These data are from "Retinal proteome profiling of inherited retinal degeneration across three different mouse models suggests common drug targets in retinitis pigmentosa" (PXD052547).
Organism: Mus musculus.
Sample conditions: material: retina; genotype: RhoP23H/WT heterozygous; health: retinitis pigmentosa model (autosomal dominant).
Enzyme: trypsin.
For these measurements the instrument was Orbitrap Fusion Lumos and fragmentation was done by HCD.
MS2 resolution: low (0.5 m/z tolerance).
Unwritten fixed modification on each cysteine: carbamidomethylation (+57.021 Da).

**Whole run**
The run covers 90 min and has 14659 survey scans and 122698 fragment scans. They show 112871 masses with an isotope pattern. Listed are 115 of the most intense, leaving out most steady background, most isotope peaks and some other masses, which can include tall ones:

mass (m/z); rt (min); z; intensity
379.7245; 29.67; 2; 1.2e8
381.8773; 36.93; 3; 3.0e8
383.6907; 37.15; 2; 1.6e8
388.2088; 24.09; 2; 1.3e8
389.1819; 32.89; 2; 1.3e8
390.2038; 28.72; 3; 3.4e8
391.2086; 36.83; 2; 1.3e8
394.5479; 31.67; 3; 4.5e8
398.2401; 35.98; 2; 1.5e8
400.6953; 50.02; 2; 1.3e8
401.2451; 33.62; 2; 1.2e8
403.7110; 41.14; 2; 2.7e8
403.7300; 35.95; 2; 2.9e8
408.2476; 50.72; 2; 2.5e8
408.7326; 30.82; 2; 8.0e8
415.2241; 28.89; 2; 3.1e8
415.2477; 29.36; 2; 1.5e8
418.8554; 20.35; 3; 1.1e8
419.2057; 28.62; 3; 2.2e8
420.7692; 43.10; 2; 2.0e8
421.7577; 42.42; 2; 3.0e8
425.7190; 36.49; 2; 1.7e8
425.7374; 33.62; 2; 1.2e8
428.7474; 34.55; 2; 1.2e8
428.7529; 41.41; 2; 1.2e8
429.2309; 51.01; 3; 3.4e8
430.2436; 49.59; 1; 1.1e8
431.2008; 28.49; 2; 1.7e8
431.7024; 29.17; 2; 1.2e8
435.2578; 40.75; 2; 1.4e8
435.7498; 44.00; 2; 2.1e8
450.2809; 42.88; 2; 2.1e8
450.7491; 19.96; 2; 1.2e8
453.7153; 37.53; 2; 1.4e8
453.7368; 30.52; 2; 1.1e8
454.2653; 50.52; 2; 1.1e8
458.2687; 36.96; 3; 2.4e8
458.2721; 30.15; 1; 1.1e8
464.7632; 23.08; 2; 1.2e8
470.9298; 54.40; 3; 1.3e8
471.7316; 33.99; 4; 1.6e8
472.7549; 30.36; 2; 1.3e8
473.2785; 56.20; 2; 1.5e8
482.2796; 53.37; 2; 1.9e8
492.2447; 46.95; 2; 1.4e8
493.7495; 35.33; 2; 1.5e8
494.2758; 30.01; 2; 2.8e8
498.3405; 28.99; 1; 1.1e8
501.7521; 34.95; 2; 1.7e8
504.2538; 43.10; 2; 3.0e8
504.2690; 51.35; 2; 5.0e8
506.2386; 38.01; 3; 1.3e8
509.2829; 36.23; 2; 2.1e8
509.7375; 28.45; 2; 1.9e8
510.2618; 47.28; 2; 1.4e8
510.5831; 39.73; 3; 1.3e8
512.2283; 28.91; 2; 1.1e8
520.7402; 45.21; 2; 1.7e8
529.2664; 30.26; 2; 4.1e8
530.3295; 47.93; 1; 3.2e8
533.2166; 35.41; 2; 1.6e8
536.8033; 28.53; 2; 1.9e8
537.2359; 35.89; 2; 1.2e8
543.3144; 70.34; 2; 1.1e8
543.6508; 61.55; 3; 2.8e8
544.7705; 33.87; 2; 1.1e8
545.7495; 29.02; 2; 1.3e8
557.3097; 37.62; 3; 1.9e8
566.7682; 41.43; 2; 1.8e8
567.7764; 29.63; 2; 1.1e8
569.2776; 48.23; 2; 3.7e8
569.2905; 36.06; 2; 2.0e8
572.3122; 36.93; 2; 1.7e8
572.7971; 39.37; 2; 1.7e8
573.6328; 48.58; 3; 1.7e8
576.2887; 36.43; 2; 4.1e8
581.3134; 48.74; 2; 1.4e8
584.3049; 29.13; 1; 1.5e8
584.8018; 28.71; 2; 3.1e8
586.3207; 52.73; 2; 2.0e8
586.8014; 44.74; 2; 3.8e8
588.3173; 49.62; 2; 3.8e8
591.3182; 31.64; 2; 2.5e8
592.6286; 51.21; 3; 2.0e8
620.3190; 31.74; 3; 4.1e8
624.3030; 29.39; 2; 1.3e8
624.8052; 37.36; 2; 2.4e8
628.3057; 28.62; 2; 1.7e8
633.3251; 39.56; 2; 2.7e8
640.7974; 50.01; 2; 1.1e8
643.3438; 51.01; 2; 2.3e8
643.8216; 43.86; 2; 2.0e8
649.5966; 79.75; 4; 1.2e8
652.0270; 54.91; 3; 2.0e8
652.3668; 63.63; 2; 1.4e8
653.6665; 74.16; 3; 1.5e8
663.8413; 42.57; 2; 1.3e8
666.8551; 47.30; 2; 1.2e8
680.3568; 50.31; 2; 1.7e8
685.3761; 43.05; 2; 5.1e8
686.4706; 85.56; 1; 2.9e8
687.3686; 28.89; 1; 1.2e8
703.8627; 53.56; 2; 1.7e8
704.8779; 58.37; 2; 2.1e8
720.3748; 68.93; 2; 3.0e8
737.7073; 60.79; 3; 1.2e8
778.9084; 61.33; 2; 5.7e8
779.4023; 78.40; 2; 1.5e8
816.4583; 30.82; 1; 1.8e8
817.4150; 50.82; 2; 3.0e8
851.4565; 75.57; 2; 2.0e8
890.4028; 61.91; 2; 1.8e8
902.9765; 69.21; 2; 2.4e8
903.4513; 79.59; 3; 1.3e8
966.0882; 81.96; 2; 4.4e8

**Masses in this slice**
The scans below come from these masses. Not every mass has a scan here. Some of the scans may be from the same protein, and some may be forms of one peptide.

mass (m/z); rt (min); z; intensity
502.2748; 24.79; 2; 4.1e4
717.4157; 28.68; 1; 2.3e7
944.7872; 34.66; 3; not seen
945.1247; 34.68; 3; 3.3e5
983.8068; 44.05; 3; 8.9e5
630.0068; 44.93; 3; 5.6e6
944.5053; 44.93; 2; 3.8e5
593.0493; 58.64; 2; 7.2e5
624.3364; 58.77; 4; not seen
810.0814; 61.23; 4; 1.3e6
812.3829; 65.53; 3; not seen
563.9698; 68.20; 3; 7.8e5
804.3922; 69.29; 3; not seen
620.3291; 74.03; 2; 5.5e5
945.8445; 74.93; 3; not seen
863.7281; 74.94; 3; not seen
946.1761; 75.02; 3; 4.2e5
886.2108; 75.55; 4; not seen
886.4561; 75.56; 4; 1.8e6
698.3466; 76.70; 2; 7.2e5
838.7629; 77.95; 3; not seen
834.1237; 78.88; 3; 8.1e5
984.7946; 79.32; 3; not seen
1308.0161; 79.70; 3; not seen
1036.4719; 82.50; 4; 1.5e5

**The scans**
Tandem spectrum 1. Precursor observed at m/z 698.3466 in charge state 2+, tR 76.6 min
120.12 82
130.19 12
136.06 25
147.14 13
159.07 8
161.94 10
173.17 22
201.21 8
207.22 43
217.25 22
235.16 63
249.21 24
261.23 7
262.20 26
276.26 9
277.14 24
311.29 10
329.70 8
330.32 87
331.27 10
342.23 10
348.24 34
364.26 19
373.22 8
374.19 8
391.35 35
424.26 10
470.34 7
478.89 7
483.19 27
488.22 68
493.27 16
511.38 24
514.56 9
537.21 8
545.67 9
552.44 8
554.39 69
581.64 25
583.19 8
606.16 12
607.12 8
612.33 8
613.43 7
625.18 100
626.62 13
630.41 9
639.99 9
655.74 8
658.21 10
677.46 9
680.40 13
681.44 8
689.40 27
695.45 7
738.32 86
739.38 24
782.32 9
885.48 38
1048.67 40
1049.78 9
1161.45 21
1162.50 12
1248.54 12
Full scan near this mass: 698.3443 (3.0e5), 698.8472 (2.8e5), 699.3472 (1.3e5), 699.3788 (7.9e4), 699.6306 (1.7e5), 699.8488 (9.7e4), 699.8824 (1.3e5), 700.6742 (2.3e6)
Proposed sequence: FSLYFLAYEDK (99%)
From: Lactoylglutathione lyase (Glo1, Q9CPU0)
Identified fragments: 625.18 is y5 | 330.32 is b3-18 | 738.32 is y6 | 554.39 is y4 | 235.16 is b2 | 207.22 is a2 | 1048.67 is y8 | 885.48 is y7 | 391.35 is y3 | 348.24 is b3 | 483.19 is a4 | 689.40 is parent-18^2 | 262.20 is y2 | 136.06 is imm(Y) | 581.64 is y9^2 | 511.38 is b4 | 739.38 is y6 iso1 | 217.25 is b2-18 | 1161.45 is y9 | 493.27 is b4-18 | 147.14 is y1 | 130.19 is y1-17 | 1248.54 is y10 | 1162.50 is y9 iso1 | 658.21 is b5 | 630.41 is a5 | 1049.78 is y8 iso1 | 373.22 is y3-18 | 537.21 is y4-17

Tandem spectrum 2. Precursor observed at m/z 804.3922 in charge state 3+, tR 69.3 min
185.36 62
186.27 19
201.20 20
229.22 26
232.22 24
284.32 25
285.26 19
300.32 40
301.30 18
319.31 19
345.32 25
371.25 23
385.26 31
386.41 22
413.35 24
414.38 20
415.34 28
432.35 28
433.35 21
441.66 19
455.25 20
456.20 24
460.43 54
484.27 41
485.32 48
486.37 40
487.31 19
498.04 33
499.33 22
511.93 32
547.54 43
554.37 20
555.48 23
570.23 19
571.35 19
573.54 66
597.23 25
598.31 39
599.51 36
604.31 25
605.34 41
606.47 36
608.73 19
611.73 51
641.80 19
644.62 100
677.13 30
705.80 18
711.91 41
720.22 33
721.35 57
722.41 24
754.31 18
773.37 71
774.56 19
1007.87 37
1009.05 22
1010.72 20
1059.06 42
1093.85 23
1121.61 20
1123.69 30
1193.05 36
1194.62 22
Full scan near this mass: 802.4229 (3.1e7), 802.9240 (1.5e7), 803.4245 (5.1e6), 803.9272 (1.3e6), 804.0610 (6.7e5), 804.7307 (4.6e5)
Proposed sequence: DGETIHQQLAQ(deam)MGDLEAIDVAR (50%); or DGETIHQQLAQMGDLEAIDVAR via the M+1 peak (30%); or DGETIHQQ(deam)LAQMGDLEAIDVAR (5%)
From: ADP-ribosylhydrolase ARH1 (Adprh, P54923)
Identified fragments (best match): 644.62 is y6 | 773.37 is y7 | 573.54 is y5 | 460.43 is y4 | 611.73 is b11^2 | 547.54 is b10^2 | 511.93 is b9^2 | 385.26 is b4-18 | 229.22 is y2-17 | 345.32 is y3 | 284.32 is b3-18 | 1093.85 is b10 | 555.48 is y5-18 | 774.56 is y7 iso1 | 705.80 is b13^2

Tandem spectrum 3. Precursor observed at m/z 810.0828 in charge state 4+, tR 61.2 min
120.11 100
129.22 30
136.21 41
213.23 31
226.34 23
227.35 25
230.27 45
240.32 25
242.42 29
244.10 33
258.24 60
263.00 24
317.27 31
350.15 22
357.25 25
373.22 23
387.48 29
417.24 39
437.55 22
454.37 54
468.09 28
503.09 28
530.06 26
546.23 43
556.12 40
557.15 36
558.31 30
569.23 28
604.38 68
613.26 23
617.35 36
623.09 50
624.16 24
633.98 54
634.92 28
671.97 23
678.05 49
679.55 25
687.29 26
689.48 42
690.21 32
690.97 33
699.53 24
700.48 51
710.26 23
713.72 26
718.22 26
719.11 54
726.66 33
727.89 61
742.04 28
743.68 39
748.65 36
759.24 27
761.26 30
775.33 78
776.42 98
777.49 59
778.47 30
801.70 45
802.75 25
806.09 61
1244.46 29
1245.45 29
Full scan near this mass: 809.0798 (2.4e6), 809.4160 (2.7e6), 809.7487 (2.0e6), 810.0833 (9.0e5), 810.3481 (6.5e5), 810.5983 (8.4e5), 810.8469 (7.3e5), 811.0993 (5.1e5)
Proposed sequence: (pyro)-QEFDTM(ox)EDHAGDYTLLQDQEGDMDHGLK (85%); or something unlisted (15%)
From: Microtubule-associated protein tau (Mapt, P10637)
Identified fragments: 120.11 is imm(F) | 604.38 is b5 | 454.37 is y4 | 700.48 is y6 | 623.09 is y11^2 | 136.21 is imm(Y) | 743.68 is y13^2 | 748.65 is y20^3 | 317.27 is y3 | 213.23 is a2 | 129.22 is y1-18 | 242.42 is y2-18 | 1244.46 is y22^2 or y11 | 503.09 is b4 | 569.23 is y5

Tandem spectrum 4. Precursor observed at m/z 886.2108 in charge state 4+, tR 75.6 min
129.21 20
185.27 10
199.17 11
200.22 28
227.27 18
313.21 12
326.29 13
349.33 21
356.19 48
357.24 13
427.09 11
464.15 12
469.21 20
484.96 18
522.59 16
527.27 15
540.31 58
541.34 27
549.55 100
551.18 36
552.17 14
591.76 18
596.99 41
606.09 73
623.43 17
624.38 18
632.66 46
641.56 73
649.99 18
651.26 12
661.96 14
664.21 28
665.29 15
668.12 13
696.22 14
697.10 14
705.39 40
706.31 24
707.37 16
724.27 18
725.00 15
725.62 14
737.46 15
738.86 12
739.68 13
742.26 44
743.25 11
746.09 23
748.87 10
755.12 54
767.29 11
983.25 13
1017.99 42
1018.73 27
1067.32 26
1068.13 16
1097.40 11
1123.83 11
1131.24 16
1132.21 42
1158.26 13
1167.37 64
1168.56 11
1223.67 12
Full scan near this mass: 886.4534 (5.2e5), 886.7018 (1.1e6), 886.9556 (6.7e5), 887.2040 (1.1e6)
Proposed sequence: QSKPVTTPEEIAQVATISANGDKDIGNIISDAMK (90%)
From: 60 kDa heat shock protein, mitochondrial (Hspd1, P63038)
Identified fragments: 549.55 is b10^2 | 641.56 is b12^2 or b6 | 606.09 is b11^2 | 540.31 is b5 | 755.12 is b14^2 | 742.26 is b7 | 1017.99 is y20^2 | 705.39 is b13^2 | 551.18 is y5 | 664.21 is y6 | 541.34 is b5 iso1 | 349.33 is y3 | 484.96 is b9^2 | 624.38 is b6-17 | 724.27 is b7-18 | 1131.24 is y22^2 | 665.29 is y6 iso1 | 552.17 is y5 iso1 | 738.86 is y14^2 | 464.15 is y4 | 1097.40 is b10 | 743.25 is b7 iso1

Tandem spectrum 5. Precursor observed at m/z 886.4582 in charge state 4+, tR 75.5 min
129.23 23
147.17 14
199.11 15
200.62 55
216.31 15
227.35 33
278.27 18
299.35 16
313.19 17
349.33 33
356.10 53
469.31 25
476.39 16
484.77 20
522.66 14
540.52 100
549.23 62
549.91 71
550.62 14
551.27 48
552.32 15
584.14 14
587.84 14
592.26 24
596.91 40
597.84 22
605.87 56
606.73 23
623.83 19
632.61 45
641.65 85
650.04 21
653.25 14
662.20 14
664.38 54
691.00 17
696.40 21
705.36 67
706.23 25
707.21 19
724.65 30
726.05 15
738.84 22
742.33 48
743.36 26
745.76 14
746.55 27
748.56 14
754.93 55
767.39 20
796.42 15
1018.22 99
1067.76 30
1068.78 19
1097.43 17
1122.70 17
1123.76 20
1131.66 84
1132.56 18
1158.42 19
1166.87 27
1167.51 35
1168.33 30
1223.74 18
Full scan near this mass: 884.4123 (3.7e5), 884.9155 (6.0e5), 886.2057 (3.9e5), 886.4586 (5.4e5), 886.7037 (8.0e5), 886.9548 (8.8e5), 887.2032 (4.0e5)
Compared with scan 4, the neutral mass is about 0.99 Da heavier. The peaks in common include that scan's b10^2, b11^2, b13^2, y3, y5, y6, y20^2 and y22^2.
Proposed sequence: QSKPVTTPEEIAQVATISAN(deam)GDKDIGNIISDAMK (95%)
From: 60 kDa heat shock protein, mitochondrial (Hspd1, P63038)
Identified fragments: 540.52 is b5 | 1018.22 is y20^2 | 641.65 is b12^2 or b6 | 1131.66 is y22^2 | 705.36 is b13^2 | 549.23 is b10^2 | 605.87 is b11^2 | 754.93 is y22^3 or b14^2 | 664.38 is y6 | 742.33 is b7 | 551.27 is y5 | 1167.51 is y23^2 | 349.33 is y3 | 1067.76 is y21^2 | 743.36 is b7 iso1 | 129.23 is y1-18 | 484.77 is b9^2 | 1223.74 is y24^2 | 278.27 is y2 | 796.42 is y15^2 | 216.31 is b2 | 552.32 is y5 iso1 | 199.11 is b2-17 | 584.14 is y17^3 | 147.17 is y1

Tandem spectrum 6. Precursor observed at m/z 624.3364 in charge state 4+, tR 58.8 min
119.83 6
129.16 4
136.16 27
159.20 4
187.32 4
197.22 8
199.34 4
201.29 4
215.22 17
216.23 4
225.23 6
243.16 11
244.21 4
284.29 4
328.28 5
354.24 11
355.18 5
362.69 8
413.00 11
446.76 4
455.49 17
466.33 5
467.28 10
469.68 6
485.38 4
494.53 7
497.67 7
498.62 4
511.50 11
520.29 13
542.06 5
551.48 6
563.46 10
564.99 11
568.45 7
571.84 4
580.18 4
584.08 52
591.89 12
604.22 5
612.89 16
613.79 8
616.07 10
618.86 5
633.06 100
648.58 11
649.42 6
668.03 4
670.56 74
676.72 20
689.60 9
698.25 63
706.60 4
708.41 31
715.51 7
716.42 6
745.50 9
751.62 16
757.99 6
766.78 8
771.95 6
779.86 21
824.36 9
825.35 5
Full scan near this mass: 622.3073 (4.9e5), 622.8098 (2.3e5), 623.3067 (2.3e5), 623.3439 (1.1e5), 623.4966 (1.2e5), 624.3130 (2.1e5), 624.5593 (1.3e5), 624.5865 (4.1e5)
Proposed sequence: VGSHITGGDIYGIVNENSLIK(carb)HK (80%); or VGSHITGGDIYGIVNENSLIKHK(carb) (5%)
Positional isomers that this scan does not fully resolve.
From: V-type proton ATPase catalytic subunit A (Atp6v1a, P50516)
Identified fragments (best match): 698.25 is y12^2 | 136.16 is imm(Y) | 779.86 is y13^2 | 455.49 is y3 | 612.89 is y10^2 | 520.29 is y13^3 | 413.00 is b9^2 | 563.46 is y9^2 | 824.36 is b9 | 568.45 is y4 | 825.35 is b9 iso1 | 284.29 is y2

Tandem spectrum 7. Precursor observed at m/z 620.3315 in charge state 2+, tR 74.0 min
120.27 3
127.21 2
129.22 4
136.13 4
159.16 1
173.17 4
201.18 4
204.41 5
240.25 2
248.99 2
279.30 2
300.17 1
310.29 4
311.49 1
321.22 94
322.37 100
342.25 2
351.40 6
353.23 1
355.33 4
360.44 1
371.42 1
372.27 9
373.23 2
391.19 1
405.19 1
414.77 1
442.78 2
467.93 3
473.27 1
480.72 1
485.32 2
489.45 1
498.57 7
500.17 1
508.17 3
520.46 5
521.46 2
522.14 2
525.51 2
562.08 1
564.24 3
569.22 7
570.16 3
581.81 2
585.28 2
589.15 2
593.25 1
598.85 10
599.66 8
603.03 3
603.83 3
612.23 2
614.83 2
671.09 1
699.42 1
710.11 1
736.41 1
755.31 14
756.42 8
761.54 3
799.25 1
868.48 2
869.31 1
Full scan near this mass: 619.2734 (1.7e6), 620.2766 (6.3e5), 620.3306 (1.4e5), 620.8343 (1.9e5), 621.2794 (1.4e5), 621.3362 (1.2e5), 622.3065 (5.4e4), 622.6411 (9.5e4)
Proposed sequence: AEK(carb)IWAFFGK (90%)
From: Recoverin (Rcvrn, P34057)
Identified fragments: 755.31 is y6 | 372.27 is b3 | 756.42 is y6 iso1 | 498.57 is y4 | 351.40 is y3 | 520.46 is y8^2 | 204.41 is y2 | 201.18 is b2 | 355.33 is b3-17 | 173.17 is a2 | 129.22 is y1-18 | 120.27 is imm(F) | 373.23 is b3 iso1

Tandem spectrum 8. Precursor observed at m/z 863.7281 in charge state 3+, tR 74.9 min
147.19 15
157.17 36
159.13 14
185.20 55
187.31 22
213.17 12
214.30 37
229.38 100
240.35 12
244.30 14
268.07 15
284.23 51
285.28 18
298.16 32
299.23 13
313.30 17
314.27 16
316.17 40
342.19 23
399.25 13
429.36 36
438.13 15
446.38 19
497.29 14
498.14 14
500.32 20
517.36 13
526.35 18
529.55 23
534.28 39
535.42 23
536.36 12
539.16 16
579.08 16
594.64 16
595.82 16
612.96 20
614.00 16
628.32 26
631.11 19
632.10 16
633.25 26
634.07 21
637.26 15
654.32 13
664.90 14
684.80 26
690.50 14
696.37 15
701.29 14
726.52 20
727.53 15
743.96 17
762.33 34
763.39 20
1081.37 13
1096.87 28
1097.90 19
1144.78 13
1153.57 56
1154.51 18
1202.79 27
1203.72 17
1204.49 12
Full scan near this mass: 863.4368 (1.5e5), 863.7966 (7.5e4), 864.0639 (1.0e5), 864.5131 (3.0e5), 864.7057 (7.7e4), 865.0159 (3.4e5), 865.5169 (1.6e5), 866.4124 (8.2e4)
Proposed sequence: no reliable match

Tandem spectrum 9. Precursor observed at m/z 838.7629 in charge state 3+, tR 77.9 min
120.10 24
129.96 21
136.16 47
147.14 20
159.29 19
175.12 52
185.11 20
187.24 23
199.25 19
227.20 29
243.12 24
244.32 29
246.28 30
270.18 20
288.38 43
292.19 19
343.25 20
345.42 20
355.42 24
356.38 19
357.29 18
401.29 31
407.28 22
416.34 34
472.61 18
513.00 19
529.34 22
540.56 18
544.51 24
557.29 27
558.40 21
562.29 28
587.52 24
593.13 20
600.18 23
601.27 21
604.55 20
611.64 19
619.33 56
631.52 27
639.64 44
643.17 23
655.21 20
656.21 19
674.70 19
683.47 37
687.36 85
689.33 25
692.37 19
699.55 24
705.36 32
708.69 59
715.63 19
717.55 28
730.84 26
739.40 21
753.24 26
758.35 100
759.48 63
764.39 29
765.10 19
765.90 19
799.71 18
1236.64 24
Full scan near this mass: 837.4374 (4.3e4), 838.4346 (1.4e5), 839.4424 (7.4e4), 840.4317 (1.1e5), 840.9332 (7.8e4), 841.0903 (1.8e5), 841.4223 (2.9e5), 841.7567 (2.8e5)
Proposed sequence: ILQN(deam)SHGVEEEYQDLASALGLVK (30%); or ILQ(deam)NSHGVEEEYQDLASALGLVK (30%); or ILQNSHGVEEEYQ(deam)DLASALGLVK (20%); or ILQNSHGVEEEYQDLASALGLVK via the M+1 peak (10%)
From: Rho guanine nucleotide exchange factor 2 (Arhgef2, Q60875)
Identified fragments (best match): 758.35 is y8 | 687.36 is y7 | 759.48 is y8 iso1 | 619.33 is b11^2 | 136.16 is imm(Y) | 639.64 is y12^2 | 416.34 is y4 | 246.28 is y2 | 227.20 is b2 | 557.29 is b5 | 355.42 is b3 | 600.18 is y6 | 529.34 is y5 | 147.14 is y1 | 765.10 is b13^2 | 199.25 is a2

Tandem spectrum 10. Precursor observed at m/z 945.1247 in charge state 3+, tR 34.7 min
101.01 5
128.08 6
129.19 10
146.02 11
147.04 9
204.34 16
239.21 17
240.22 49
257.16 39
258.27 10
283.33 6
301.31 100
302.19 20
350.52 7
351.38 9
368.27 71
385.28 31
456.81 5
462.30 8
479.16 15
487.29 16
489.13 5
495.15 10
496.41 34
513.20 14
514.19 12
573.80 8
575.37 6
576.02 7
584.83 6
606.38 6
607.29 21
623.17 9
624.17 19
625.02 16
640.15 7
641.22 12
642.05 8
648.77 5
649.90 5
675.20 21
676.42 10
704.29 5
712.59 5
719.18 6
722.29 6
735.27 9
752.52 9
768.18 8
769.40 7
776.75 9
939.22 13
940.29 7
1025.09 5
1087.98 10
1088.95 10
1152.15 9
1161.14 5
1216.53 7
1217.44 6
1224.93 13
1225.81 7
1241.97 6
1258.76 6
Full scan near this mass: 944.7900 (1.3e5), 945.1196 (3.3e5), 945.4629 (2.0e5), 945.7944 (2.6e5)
Proposed sequence: QQQQQQQQQQQQQQQHVTSWPGK via the M+1 peak (30%); or QQQQQQQQQQQQQQ(deam)QHVTSWPGK (20%); or QQQQQQQQQQQQQQQ(deam)HVTSWPGK (15%); or QQQQQQQQQQQQQ(deam)QQHVTSWPGK (5%); or something unlisted (30%)
From: Vascular endothelial zinc finger 1 (Vezf1, Q9Z162), if the peptide is right
Identified fragments (best match): 301.31 is y3 | 368.27 is b3-17 | 240.22 is b2-17 | 257.16 is b2 | 385.28 is b3 | 675.20 is y6 | 624.17 is b5-17 | 239.21 is b2-18 | 487.29 is y4 | 204.34 is y2 | 513.20 is b4 | 939.22 is parent-18^3 | 1224.93 is y20^2 | 641.22 is b5 | 495.15 is b4-18 | 129.19 is y1-18 or b2^2 | 776.75 is y13^2 | 283.33 is y3-18 | 101.01 is a1 | 712.59 is y12^2

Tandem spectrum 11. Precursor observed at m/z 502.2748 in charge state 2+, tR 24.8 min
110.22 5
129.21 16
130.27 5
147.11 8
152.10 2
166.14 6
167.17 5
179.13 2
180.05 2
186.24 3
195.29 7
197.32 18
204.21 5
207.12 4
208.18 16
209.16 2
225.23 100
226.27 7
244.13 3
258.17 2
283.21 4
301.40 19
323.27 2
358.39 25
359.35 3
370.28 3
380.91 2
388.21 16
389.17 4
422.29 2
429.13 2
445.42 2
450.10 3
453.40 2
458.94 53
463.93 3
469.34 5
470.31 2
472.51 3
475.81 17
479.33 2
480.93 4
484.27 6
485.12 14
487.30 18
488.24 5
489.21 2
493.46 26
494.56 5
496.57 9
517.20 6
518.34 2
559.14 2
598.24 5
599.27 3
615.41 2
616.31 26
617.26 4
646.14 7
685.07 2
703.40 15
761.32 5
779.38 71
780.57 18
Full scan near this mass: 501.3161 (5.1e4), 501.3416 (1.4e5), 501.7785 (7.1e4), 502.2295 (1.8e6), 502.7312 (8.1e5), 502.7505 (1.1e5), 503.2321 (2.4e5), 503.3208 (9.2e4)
Proposed sequence: EKTKESPGK (99%)
From: Protein FAM209 (Fam209, A2APA5)
Identified fragments: 616.31 is b5 | 493.46 is parent-18^2 | 487.30 is b4 | 388.21 is y4 | 703.40 is b6 | 147.11 is y1 | 517.20 is y5 | 469.34 is b4-18 | 204.21 is y2 | 598.24 is b5-18 | 488.24 is b4 iso1 | 389.17 is y4 iso1 | 283.21 is y3-18 | 617.26 is b5 iso1 | 370.28 is y4-18 | 258.17 is b2 | 518.34 is y5 iso1

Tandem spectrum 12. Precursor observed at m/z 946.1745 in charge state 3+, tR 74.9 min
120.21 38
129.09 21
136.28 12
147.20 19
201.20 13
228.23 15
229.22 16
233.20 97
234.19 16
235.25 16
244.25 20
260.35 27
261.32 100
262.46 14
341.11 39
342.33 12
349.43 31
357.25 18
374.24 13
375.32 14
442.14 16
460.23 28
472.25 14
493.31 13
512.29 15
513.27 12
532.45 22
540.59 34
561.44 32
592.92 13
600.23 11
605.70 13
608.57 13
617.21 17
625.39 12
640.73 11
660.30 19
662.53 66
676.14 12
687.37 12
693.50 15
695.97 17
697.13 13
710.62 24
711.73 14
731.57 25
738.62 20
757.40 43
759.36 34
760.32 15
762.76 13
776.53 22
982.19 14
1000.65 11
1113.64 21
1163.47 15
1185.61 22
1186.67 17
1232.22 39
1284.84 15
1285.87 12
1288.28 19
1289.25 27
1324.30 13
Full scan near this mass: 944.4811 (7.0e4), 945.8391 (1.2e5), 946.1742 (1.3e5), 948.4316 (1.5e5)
Proposed sequence: LFLNEDDKPHNPMVN(deam)AGAIVVTSLIK (65%); or LFLNEDDKPHNPMVNAGAIVVTSLIK via the M+1 peak (15%); or LFLNEDDKPHN(deam)PMVNAGAIVVTSLIK (10%); or LFLN(deam)EDDKPHNPMVNAGAIVVTSLIK (5%)
From: Glutaminase kidney isoform, mitochondrial (Gls, D3Z7P3)
Identified fragments (best match): 261.32 is b2 | 233.20 is a2 | 662.53 is b11^2 | 757.40 is y15^2 | 1232.22 is y23^2 | 120.21 is imm(F) | 759.36 is y7 | 561.44 is y5 | 460.23 is y4 | 260.35 is y2 | 776.53 is b13^2 | 129.09 is y1-18 | 660.30 is y6 | 147.20 is y1 | 617.21 is b5 | 760.32 is y7 iso1 | 374.24 is b3 | 605.70 is b10^2 | 1000.65 is y10

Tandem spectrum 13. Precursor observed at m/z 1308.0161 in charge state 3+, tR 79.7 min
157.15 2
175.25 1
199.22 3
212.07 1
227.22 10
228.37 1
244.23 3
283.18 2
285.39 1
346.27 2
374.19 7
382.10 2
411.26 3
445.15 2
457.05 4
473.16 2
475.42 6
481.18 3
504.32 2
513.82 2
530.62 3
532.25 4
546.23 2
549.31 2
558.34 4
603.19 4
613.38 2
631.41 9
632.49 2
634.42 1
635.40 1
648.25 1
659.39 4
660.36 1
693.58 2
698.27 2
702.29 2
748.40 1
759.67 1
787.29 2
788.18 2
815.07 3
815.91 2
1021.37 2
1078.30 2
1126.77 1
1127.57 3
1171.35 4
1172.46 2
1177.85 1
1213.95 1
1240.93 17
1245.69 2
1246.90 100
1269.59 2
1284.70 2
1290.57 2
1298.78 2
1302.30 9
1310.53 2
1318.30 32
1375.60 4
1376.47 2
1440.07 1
Proposed sequence: ALPEFTGVQTQDPNAVVIGLAPEHFHYQ(deam)LLNQAFR (70%); or something unlisted (30%)
From: Haloacid dehalogenase-like hydrolase domain-containing protein 2 (Hdhd2, Q3UGR5), if the peptide is right
Identified fragments: 1246.90 is y33^3 | 1318.30 is y23^2 | 1240.93 is y33-18^3 | 631.41 is a6 | 1302.30 is parent-18^3 | 1375.60 is y24^2 | 558.34 is b5 | 659.39 is b6 | 1127.57 is y19^2 | 411.26 is b4 | 1078.30 is y18^2 | 1290.57 is y10 | 1284.70 is y34^3 | 660.36 is b6 iso1

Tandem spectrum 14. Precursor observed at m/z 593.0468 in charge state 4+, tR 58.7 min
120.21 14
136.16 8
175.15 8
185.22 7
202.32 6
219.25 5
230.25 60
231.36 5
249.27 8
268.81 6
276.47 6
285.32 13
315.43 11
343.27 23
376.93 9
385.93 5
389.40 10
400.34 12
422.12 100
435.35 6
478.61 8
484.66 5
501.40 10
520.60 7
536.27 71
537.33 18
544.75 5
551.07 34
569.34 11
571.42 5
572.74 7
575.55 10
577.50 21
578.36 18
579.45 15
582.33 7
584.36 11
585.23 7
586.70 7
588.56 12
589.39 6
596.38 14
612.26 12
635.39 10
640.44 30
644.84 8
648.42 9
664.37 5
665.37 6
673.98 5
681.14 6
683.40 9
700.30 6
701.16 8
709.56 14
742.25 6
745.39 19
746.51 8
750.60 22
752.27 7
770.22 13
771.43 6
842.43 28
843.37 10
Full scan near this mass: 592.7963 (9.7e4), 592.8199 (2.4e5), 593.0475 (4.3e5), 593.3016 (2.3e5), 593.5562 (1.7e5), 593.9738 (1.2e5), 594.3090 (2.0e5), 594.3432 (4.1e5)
Proposed sequence: FHDPDSAVVAQHLTNTVFVDR via the M+1 peak (85%); or something unlisted (15%)
From: Serine and arginine-rich splicing factor 11 (Srsf11, E9Q6E5)
Identified fragments: 536.27 is y4 | 750.60 is y13^2 | 537.33 is y4 iso1 | 120.21 is imm(F) | 709.56 is b13^2 | 770.22 is b7 | 285.32 is b2 | 612.26 is b5 | 400.34 is b3 | 588.56 is parent-18^4 | 584.36 is b11^2 or a5 | 389.40 is y3 | 635.39 is y5 | 701.16 is y12^2 | 249.27 is b4^2 | 175.15 is y1 | 752.27 is b7-18 | 268.81 is y4^2 | 665.37 is y11^2

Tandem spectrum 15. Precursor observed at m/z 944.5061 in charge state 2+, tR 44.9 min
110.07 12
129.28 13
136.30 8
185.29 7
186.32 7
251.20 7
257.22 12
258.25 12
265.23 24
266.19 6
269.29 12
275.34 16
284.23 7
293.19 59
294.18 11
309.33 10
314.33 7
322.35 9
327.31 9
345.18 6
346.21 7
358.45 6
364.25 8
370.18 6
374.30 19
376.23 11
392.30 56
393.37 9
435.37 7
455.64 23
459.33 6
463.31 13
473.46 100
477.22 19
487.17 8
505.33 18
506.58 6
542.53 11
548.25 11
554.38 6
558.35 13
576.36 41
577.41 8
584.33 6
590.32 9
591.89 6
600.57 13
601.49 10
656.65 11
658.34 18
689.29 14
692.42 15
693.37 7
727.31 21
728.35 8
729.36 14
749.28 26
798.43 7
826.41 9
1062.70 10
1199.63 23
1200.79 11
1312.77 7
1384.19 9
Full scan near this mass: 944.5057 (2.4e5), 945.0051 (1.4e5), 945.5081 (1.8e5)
Proposed sequence: EYVIALHMTTAGKPTQK (99%)
From: Recoverin (Rcvrn, P34057)
Identified fragments: 473.46 is y4 | 293.19 is b2 | 392.30 is b3 | 576.36 is b5 | 749.28 is y14^2 | 265.23 is a2 | 1199.63 is y11 | 374.30 is b3-18 | 477.22 is a4 | 658.34 is y6 | 505.33 is b4 | 275.34 is y2 | 692.42 is y13^2 | 729.36 is y7 | 689.29 is b6 | 558.35 is b5-18 | 600.57 is y11^2 | 258.25 is y2-17 | 257.22 is y2-18 | 110.07 is imm(H) | 548.25 is a5 | 1200.79 is y11 iso1 | 376.23 is y3 | 1062.70 is y10 | 826.41 is b7 | 393.37 is b3 iso1 | 577.41 is b5 iso1 | 364.25 is a3 | 487.17 is b4-18 | 136.30 is imm(Y) | 1312.77 is y12 | 358.45 is y3-18 | 584.33 is y5-17

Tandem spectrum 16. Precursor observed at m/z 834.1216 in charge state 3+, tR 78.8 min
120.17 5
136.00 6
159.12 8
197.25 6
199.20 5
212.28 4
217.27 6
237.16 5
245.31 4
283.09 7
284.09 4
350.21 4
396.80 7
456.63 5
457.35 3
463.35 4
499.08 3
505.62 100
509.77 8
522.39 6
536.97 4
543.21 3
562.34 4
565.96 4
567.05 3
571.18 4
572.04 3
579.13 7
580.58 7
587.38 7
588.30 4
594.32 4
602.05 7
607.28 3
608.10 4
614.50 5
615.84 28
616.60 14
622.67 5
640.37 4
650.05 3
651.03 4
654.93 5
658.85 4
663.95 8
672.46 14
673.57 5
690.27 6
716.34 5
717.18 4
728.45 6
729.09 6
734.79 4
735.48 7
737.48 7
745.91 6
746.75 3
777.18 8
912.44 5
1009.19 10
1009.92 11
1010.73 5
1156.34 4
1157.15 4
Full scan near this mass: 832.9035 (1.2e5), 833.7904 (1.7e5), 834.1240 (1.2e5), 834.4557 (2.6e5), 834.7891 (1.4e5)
Proposed sequence: VHLTGINVNPNALFPPVEFPAPR via the M+1 peak (80%); or something unlisted (20%)
From: Fatty acid synthase (Fasn, P19096), if the peptide is right
Identified fragments: 505.62 is y9^2 | 615.84 is b12^2 | 672.46 is b13^2 | 1009.92 is y9 | 587.38 is y5 | 580.58 is b11^2 | 735.48 is b7 | 745.91 is b14^2 | 716.34 is y6 | 912.44 is y8 | 120.17 is imm(F) | 1010.73 is y9 iso1 | 237.16 is b2 | 350.21 is b3

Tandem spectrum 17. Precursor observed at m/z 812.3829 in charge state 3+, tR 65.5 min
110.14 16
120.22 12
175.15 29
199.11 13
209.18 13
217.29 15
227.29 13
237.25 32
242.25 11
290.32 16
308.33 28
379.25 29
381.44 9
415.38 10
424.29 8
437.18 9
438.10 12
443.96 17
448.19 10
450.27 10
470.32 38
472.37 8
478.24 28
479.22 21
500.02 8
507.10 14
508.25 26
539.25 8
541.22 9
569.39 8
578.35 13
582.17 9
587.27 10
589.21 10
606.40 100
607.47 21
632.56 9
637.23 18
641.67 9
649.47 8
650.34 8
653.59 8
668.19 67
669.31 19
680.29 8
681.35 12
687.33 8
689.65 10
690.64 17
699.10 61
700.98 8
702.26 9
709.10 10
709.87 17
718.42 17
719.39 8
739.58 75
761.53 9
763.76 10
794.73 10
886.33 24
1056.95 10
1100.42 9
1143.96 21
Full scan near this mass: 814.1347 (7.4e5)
Proposed sequence: VHAAVQPGSLDSESGIFACAFDR via the M+1 peak (45%); or VHAAVQ(deam)PGSLDSESGIFACAFDR (35%); or something unlisted (20%)
Deamidation and a 13C precursor both add about 1 Da.
From: Pleiotropic regulator 1 (Plrg1, Q922V4), if the peptide is right
Identified fragments (best match): 606.40 is b6 | 739.58 is y6 | 668.19 is y5 | 237.25 is b2 | 379.25 is b4 | 175.15 is y1 | 478.24 is b5 | 308.33 is b3 | 508.25 is y4 | 886.33 is y7 | 607.47 is b6 iso1 | 669.31 is y5 iso1 | 637.23 is y11^2 or b13-18^2 | 443.96 is y7^2 | 718.42 is b15^2 | 290.32 is y2 | 110.14 is imm(H) | 209.18 is a2 | 120.22 is imm(F) | 794.73 is y14^2 | 582.17 is b12^2 | 437.18 is y3 | 650.34 is y5-18 | 680.29 is y12^2 | 424.29 is b9^2

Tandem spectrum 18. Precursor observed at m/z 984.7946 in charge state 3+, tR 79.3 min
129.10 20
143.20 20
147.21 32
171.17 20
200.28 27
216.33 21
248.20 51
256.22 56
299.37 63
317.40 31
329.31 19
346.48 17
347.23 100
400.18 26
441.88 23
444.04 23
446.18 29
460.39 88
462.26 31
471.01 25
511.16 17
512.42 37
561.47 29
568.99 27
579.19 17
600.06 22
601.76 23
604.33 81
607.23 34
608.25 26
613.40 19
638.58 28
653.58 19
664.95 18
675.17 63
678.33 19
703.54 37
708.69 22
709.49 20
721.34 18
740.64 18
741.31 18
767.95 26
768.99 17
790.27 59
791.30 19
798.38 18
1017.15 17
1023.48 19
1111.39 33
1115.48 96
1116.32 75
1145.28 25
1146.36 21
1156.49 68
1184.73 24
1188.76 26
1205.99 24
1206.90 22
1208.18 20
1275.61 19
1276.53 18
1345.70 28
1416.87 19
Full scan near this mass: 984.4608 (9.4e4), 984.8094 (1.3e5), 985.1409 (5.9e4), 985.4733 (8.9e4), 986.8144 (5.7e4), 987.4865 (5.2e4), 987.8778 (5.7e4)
Proposed sequence: SCVLFNCAALASQ(deam)IAAEQNLDNDEGLK (45%); or SCVLFNCAALASQIAAEQ(deam)NLDNDEGLK (20%); or SCVLFNCAALASQIAAEQNLDNDEGLK via the M+1 peak (20%); or SCVLFNCAALASQIAAEQN(deam)LDNDEGLK (5%)
From: Programmed cell death 6-interacting protein (Pdcd6ip, Q9WU78)
Identified fragments (best match): 347.23 is b3 | 460.39 is b4 | 299.37 is y3-18 | 675.17 is y6 | 790.27 is y7 | 248.20 is b2 | 703.54 is b13-18^2 or b6-18 | 512.42 is b9^2 | 607.23 is b5 | 147.21 is y1 | 317.40 is y3 | 446.18 is y4 | 561.47 is y5 | 1345.70 is y12 | 129.10 is y1-18 | 1416.87 is y13 | 329.31 is b3-18 | 1023.48 is b9 | 791.30 is y7 iso1 | 721.34 is b6

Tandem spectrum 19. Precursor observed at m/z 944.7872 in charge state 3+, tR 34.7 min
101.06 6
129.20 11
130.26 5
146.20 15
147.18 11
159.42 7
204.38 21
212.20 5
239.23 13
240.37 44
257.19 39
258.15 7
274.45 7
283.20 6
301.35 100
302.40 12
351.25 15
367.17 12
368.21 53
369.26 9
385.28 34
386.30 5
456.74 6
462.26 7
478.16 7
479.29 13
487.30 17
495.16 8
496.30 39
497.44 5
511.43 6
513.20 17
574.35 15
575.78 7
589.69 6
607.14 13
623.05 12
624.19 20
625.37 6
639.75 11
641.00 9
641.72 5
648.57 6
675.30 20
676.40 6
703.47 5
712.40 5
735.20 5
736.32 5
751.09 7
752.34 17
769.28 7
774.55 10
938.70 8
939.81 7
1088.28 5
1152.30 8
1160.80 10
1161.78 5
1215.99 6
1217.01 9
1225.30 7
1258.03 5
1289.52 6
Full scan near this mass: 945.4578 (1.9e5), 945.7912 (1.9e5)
Proposed sequence: QQQQQQQQQQQQQQQHVTSWPGK (99%)
From: Vascular endothelial zinc finger 1 (Vezf1, Q9Z162)
Identified fragments: 301.35 is y3 | 368.21 is b3-17 | 257.19 is b2 | 496.30 is b4-17 | 385.28 is b3 | 204.38 is y2 | 675.30 is y6 | 752.34 is b6-17 | 487.30 is y4 | 513.20 is b4 | 574.35 is y5 | 239.23 is b2-18 | 367.17 is b3-18 | 129.20 is y1-18 or b2^2 | 147.18 is y1 | 1160.80 is y19^2 | 774.55 is y7 | 369.26 is b3-17 iso1 | 283.20 is y3-18 | 676.40 is y6 iso1 | 101.06 is a1 | 648.57 is y11^2 | 386.30 is b3 iso1 | 497.44 is b4-17 iso1 | 703.47 is y12-18^2 | 712.40 is y12^2

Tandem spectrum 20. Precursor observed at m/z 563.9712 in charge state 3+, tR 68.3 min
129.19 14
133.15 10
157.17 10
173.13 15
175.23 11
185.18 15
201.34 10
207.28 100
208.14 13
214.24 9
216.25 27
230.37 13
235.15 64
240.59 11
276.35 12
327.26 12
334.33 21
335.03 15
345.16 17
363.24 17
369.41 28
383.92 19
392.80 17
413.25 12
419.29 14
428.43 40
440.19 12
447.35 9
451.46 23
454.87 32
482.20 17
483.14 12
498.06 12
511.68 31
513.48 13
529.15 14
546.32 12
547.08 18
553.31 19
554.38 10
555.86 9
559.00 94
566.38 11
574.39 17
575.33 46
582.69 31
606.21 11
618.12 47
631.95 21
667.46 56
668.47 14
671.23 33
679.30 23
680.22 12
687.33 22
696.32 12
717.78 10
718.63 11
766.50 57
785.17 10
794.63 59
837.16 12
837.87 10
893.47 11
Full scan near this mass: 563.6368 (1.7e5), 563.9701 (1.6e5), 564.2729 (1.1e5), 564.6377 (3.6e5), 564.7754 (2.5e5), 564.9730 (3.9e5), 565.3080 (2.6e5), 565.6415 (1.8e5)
Proposed sequence: GVPGDIVSALLQGYGSR via the M+1 peak (65%); or RPDGSSAGRRPPPPSR (5%); or something unlisted (30%)
Different peptides fit this precursor.
From: Uncharacterized protein (A230065N10Rik, Q8CAG4), if the peptide is right
Identified fragments (best match): 667.46 is y6 | 511.68 is b11^2 | 334.33 is y6^2 | 363.24 is b8^2 | 482.20 is y4 | 129.19 is a2 | 668.47 is y6 iso1 | 893.47 is y8 | 718.63 is y14^2 | 175.23 is y1 | 157.17 is b2 or y1-18 | 447.35 is y8^2

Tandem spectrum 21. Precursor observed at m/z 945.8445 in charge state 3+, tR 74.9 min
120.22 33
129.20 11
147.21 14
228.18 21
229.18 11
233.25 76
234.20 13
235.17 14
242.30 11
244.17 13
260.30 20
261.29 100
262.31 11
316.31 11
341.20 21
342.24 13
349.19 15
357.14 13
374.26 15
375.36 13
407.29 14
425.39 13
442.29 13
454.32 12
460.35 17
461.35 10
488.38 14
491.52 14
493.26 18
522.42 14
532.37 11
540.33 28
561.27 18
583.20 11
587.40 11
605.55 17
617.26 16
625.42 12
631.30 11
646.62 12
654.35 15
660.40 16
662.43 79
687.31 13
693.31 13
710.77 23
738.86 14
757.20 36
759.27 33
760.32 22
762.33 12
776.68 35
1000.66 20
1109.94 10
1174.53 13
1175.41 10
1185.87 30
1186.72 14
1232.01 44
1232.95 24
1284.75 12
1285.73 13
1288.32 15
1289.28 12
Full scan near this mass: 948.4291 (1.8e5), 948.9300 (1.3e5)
Proposed sequence: LFLNEDDKPHNPMVNAGAIVVTSLIK (99%)
From: Glutaminase kidney isoform, mitochondrial (Gls, D3Z7P3)
Identified fragments: 261.29 is b2 | 662.43 is b11^2 | 233.25 is a2 | 1232.01 is y23^2 or b23^2 | 757.20 is y15^2 | 776.68 is b13^2 | 120.22 is imm(F) | 759.27 is y7 or b21^3 | 1185.87 is y12 | 710.77 is b12^2 | 260.30 is y2 | 1000.66 is y10 | 561.27 is y5 | 605.55 is b10^2 | 460.35 is y4 | 617.26 is b5 | 660.40 is y6 | 374.26 is b3 | 1288.32 is y24^2 | 488.38 is b4 or b8^2 | 147.21 is y1 | 1186.72 is y12 iso1 | 693.31 is b19^3 | 1174.53 is y22^2 | 442.29 is y4-18 | 1284.75 is y13 | 242.30 is y2-18 | 129.20 is y1-18

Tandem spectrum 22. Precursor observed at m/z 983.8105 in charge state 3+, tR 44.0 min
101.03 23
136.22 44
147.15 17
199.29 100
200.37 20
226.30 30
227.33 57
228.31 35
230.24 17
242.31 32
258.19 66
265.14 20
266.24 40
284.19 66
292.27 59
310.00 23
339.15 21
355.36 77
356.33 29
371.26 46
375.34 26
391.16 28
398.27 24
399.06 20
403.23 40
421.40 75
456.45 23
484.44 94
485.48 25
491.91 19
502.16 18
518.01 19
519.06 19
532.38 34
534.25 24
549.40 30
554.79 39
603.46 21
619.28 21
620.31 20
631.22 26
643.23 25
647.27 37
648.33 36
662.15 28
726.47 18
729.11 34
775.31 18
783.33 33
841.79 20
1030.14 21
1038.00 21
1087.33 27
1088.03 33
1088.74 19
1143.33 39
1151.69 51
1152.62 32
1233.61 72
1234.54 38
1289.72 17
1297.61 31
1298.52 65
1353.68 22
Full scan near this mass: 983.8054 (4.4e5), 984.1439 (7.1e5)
Proposed sequence: ILQEYQVQYTPQGDSDDGKGNQTVHK via the M+1 peak (80%); or ILQ(deam)EYQVQYTPQGDSDDGKGNQTVHK (5%); or something unlisted (15%)
From: Glutaminase kidney isoform, mitochondrial (Gls, D3Z7P3)
Identified fragments (best match): 199.29 is a2 | 484.44 is y4 or b4 | 355.36 is b3 | 284.19 is y2 | 227.33 is b2 | 1151.69 is y21^2 | 136.22 is imm(Y) | 266.24 is y2-18 | 647.27 is b5 | 783.33 is y7 | 1297.61 is y23^2 | 456.45 is y8^2 or a4 | 1038.00 is y19^2 | 726.47 is y6 | 502.16 is b8^2 | 775.31 is b13^2 or b6 | 147.15 is y1

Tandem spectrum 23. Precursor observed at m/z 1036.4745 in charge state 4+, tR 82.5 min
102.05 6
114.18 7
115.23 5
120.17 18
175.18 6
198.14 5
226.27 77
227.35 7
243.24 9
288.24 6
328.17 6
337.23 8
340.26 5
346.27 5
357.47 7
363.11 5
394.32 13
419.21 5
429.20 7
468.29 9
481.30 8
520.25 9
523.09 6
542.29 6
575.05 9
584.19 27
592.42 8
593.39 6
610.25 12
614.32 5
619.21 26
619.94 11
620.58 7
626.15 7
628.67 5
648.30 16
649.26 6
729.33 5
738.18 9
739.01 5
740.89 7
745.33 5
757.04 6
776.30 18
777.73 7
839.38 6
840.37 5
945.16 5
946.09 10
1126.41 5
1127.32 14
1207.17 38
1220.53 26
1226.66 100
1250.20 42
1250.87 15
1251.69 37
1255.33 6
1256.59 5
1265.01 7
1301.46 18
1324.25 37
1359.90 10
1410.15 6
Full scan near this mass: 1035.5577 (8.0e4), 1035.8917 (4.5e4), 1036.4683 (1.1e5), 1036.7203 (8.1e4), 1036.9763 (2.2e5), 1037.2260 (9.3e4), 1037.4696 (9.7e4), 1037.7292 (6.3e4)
Proposed sequence: (ac)-AEPQPASSGLTDETAFSCCSDPDPSTKDFLLQQTMLR (90%)
From: Lactoylglutathione lyase (Glo1, Q9CPU0)
Identified fragments: 1250.20 is y21^2 | 619.21 is b6-17 | 776.30 is y6 | 120.17 is imm(F) | 648.30 is y5 | 1127.32 is b21^2 | 520.25 is y4 | 243.24 is b2 | 468.29 is b4 | 114.18 is b1 | 288.24 is y2 | 649.26 is y5 iso1 | 175.18 is y1 | 419.21 is y3 | 340.26 is b3 | 1126.41 is y19^2

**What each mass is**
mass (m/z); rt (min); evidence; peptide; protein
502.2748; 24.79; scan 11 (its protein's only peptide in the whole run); EKTKESPGK; Fam209 (rests on one peptide)
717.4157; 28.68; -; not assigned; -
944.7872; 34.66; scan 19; QQQQQQQQQQQQQQQHVTSWPGK; Vezf1
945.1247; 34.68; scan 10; QQQQQQQQQQQQQQQHVTSWPGK via the M+1 peak (only a guess); Vezf1, if the peptide is right
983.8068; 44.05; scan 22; ILQEYQVQYTPQGDSDDGKGNQTVHK via the M+1 peak (modification uncertain); Gls
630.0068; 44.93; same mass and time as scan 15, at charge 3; EYVIALHMTTAGKPTQK; Rcvrn
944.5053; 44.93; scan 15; EYVIALHMTTAGKPTQK; Rcvrn
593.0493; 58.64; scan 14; FHDPDSAVVAQHLTNTVFVDR via the M+1 peak; Srsf11
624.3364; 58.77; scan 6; VGSHITGGDIYGIVNENSLIK(carb)HK (site uncertain); Atp6v1a
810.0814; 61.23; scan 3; (pyro)-QEFDTM(ox)EDHAGDYTLLQDQEGDMDHGLK; Mapt
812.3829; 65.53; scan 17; VHAAVQPGSLDSESGIFACAFDR via the M+1 peak (only a guess); Plrg1, if the peptide is right
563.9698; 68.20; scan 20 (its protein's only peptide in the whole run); GVPGDIVSALLQGYGSR via the M+1 peak (uncertain); Uncharacterized protein (Q8CAG4), if the peptide is right (rests on one peptide)
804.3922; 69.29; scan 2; DGETIHQQLAQ(deam)MGDLEAIDVAR (modification uncertain); Adprh
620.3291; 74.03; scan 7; AEK(carb)IWAFFGK; Rcvrn
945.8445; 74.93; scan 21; LFLNEDDKPHNPMVNAGAIVVTSLIK; Gls
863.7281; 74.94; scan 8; not assigned; -
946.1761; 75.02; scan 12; LFLNEDDKPHNPMVN(deam)AGAIVVTSLIK (modification uncertain); Gls
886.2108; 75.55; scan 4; QSKPVTTPEEIAQVATISANGDKDIGNIISDAMK; Hspd1
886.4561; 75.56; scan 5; QSKPVTTPEEIAQVATISAN(deam)GDKDIGNIISDAMK; Hspd1
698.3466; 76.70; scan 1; FSLYFLAYEDK; Glo1
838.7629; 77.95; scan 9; ILQN(deam)SHGVEEEYQDLASALGLVK (modification uncertain); Arhgef2
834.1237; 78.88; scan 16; VHLTGINVNPNALFPPVEFPAPR via the M+1 peak (uncertain); Fasn, if the peptide is right
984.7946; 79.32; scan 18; SCVLFNCAALASQ(deam)IAAEQNLDNDEGLK (modification uncertain); Pdcd6ip
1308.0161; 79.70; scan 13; ALPEFTGVQTQDPNAVVIGLAPEHFHYQ(deam)LLNQAFR (uncertain); Hdhd2, if the peptide is right
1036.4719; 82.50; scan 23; (ac)-AEPQPASSGLTDETAFSCCSDPDPSTKDFLLQQTMLR; Glo1

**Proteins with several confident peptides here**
- Scans 1 and 23: 2 peptides of Lactoylglutathione lyase (Glo1, Q9CPU0). These scans cover residues 2-38 and 68-78 of its 184 residues.
- Scans 7 and 15: 2 peptides of Recoverin (Rcvrn, P34057). These scans cover residues 85-101 and 152-161 of its 202 residues.
- Scans 12, 21 and 22: 2 peptides of Glutaminase kidney isoform, mitochondrial (Gls, D3Z7P3). These scans cover residues 326-351 and 643-668 of its 674 residues.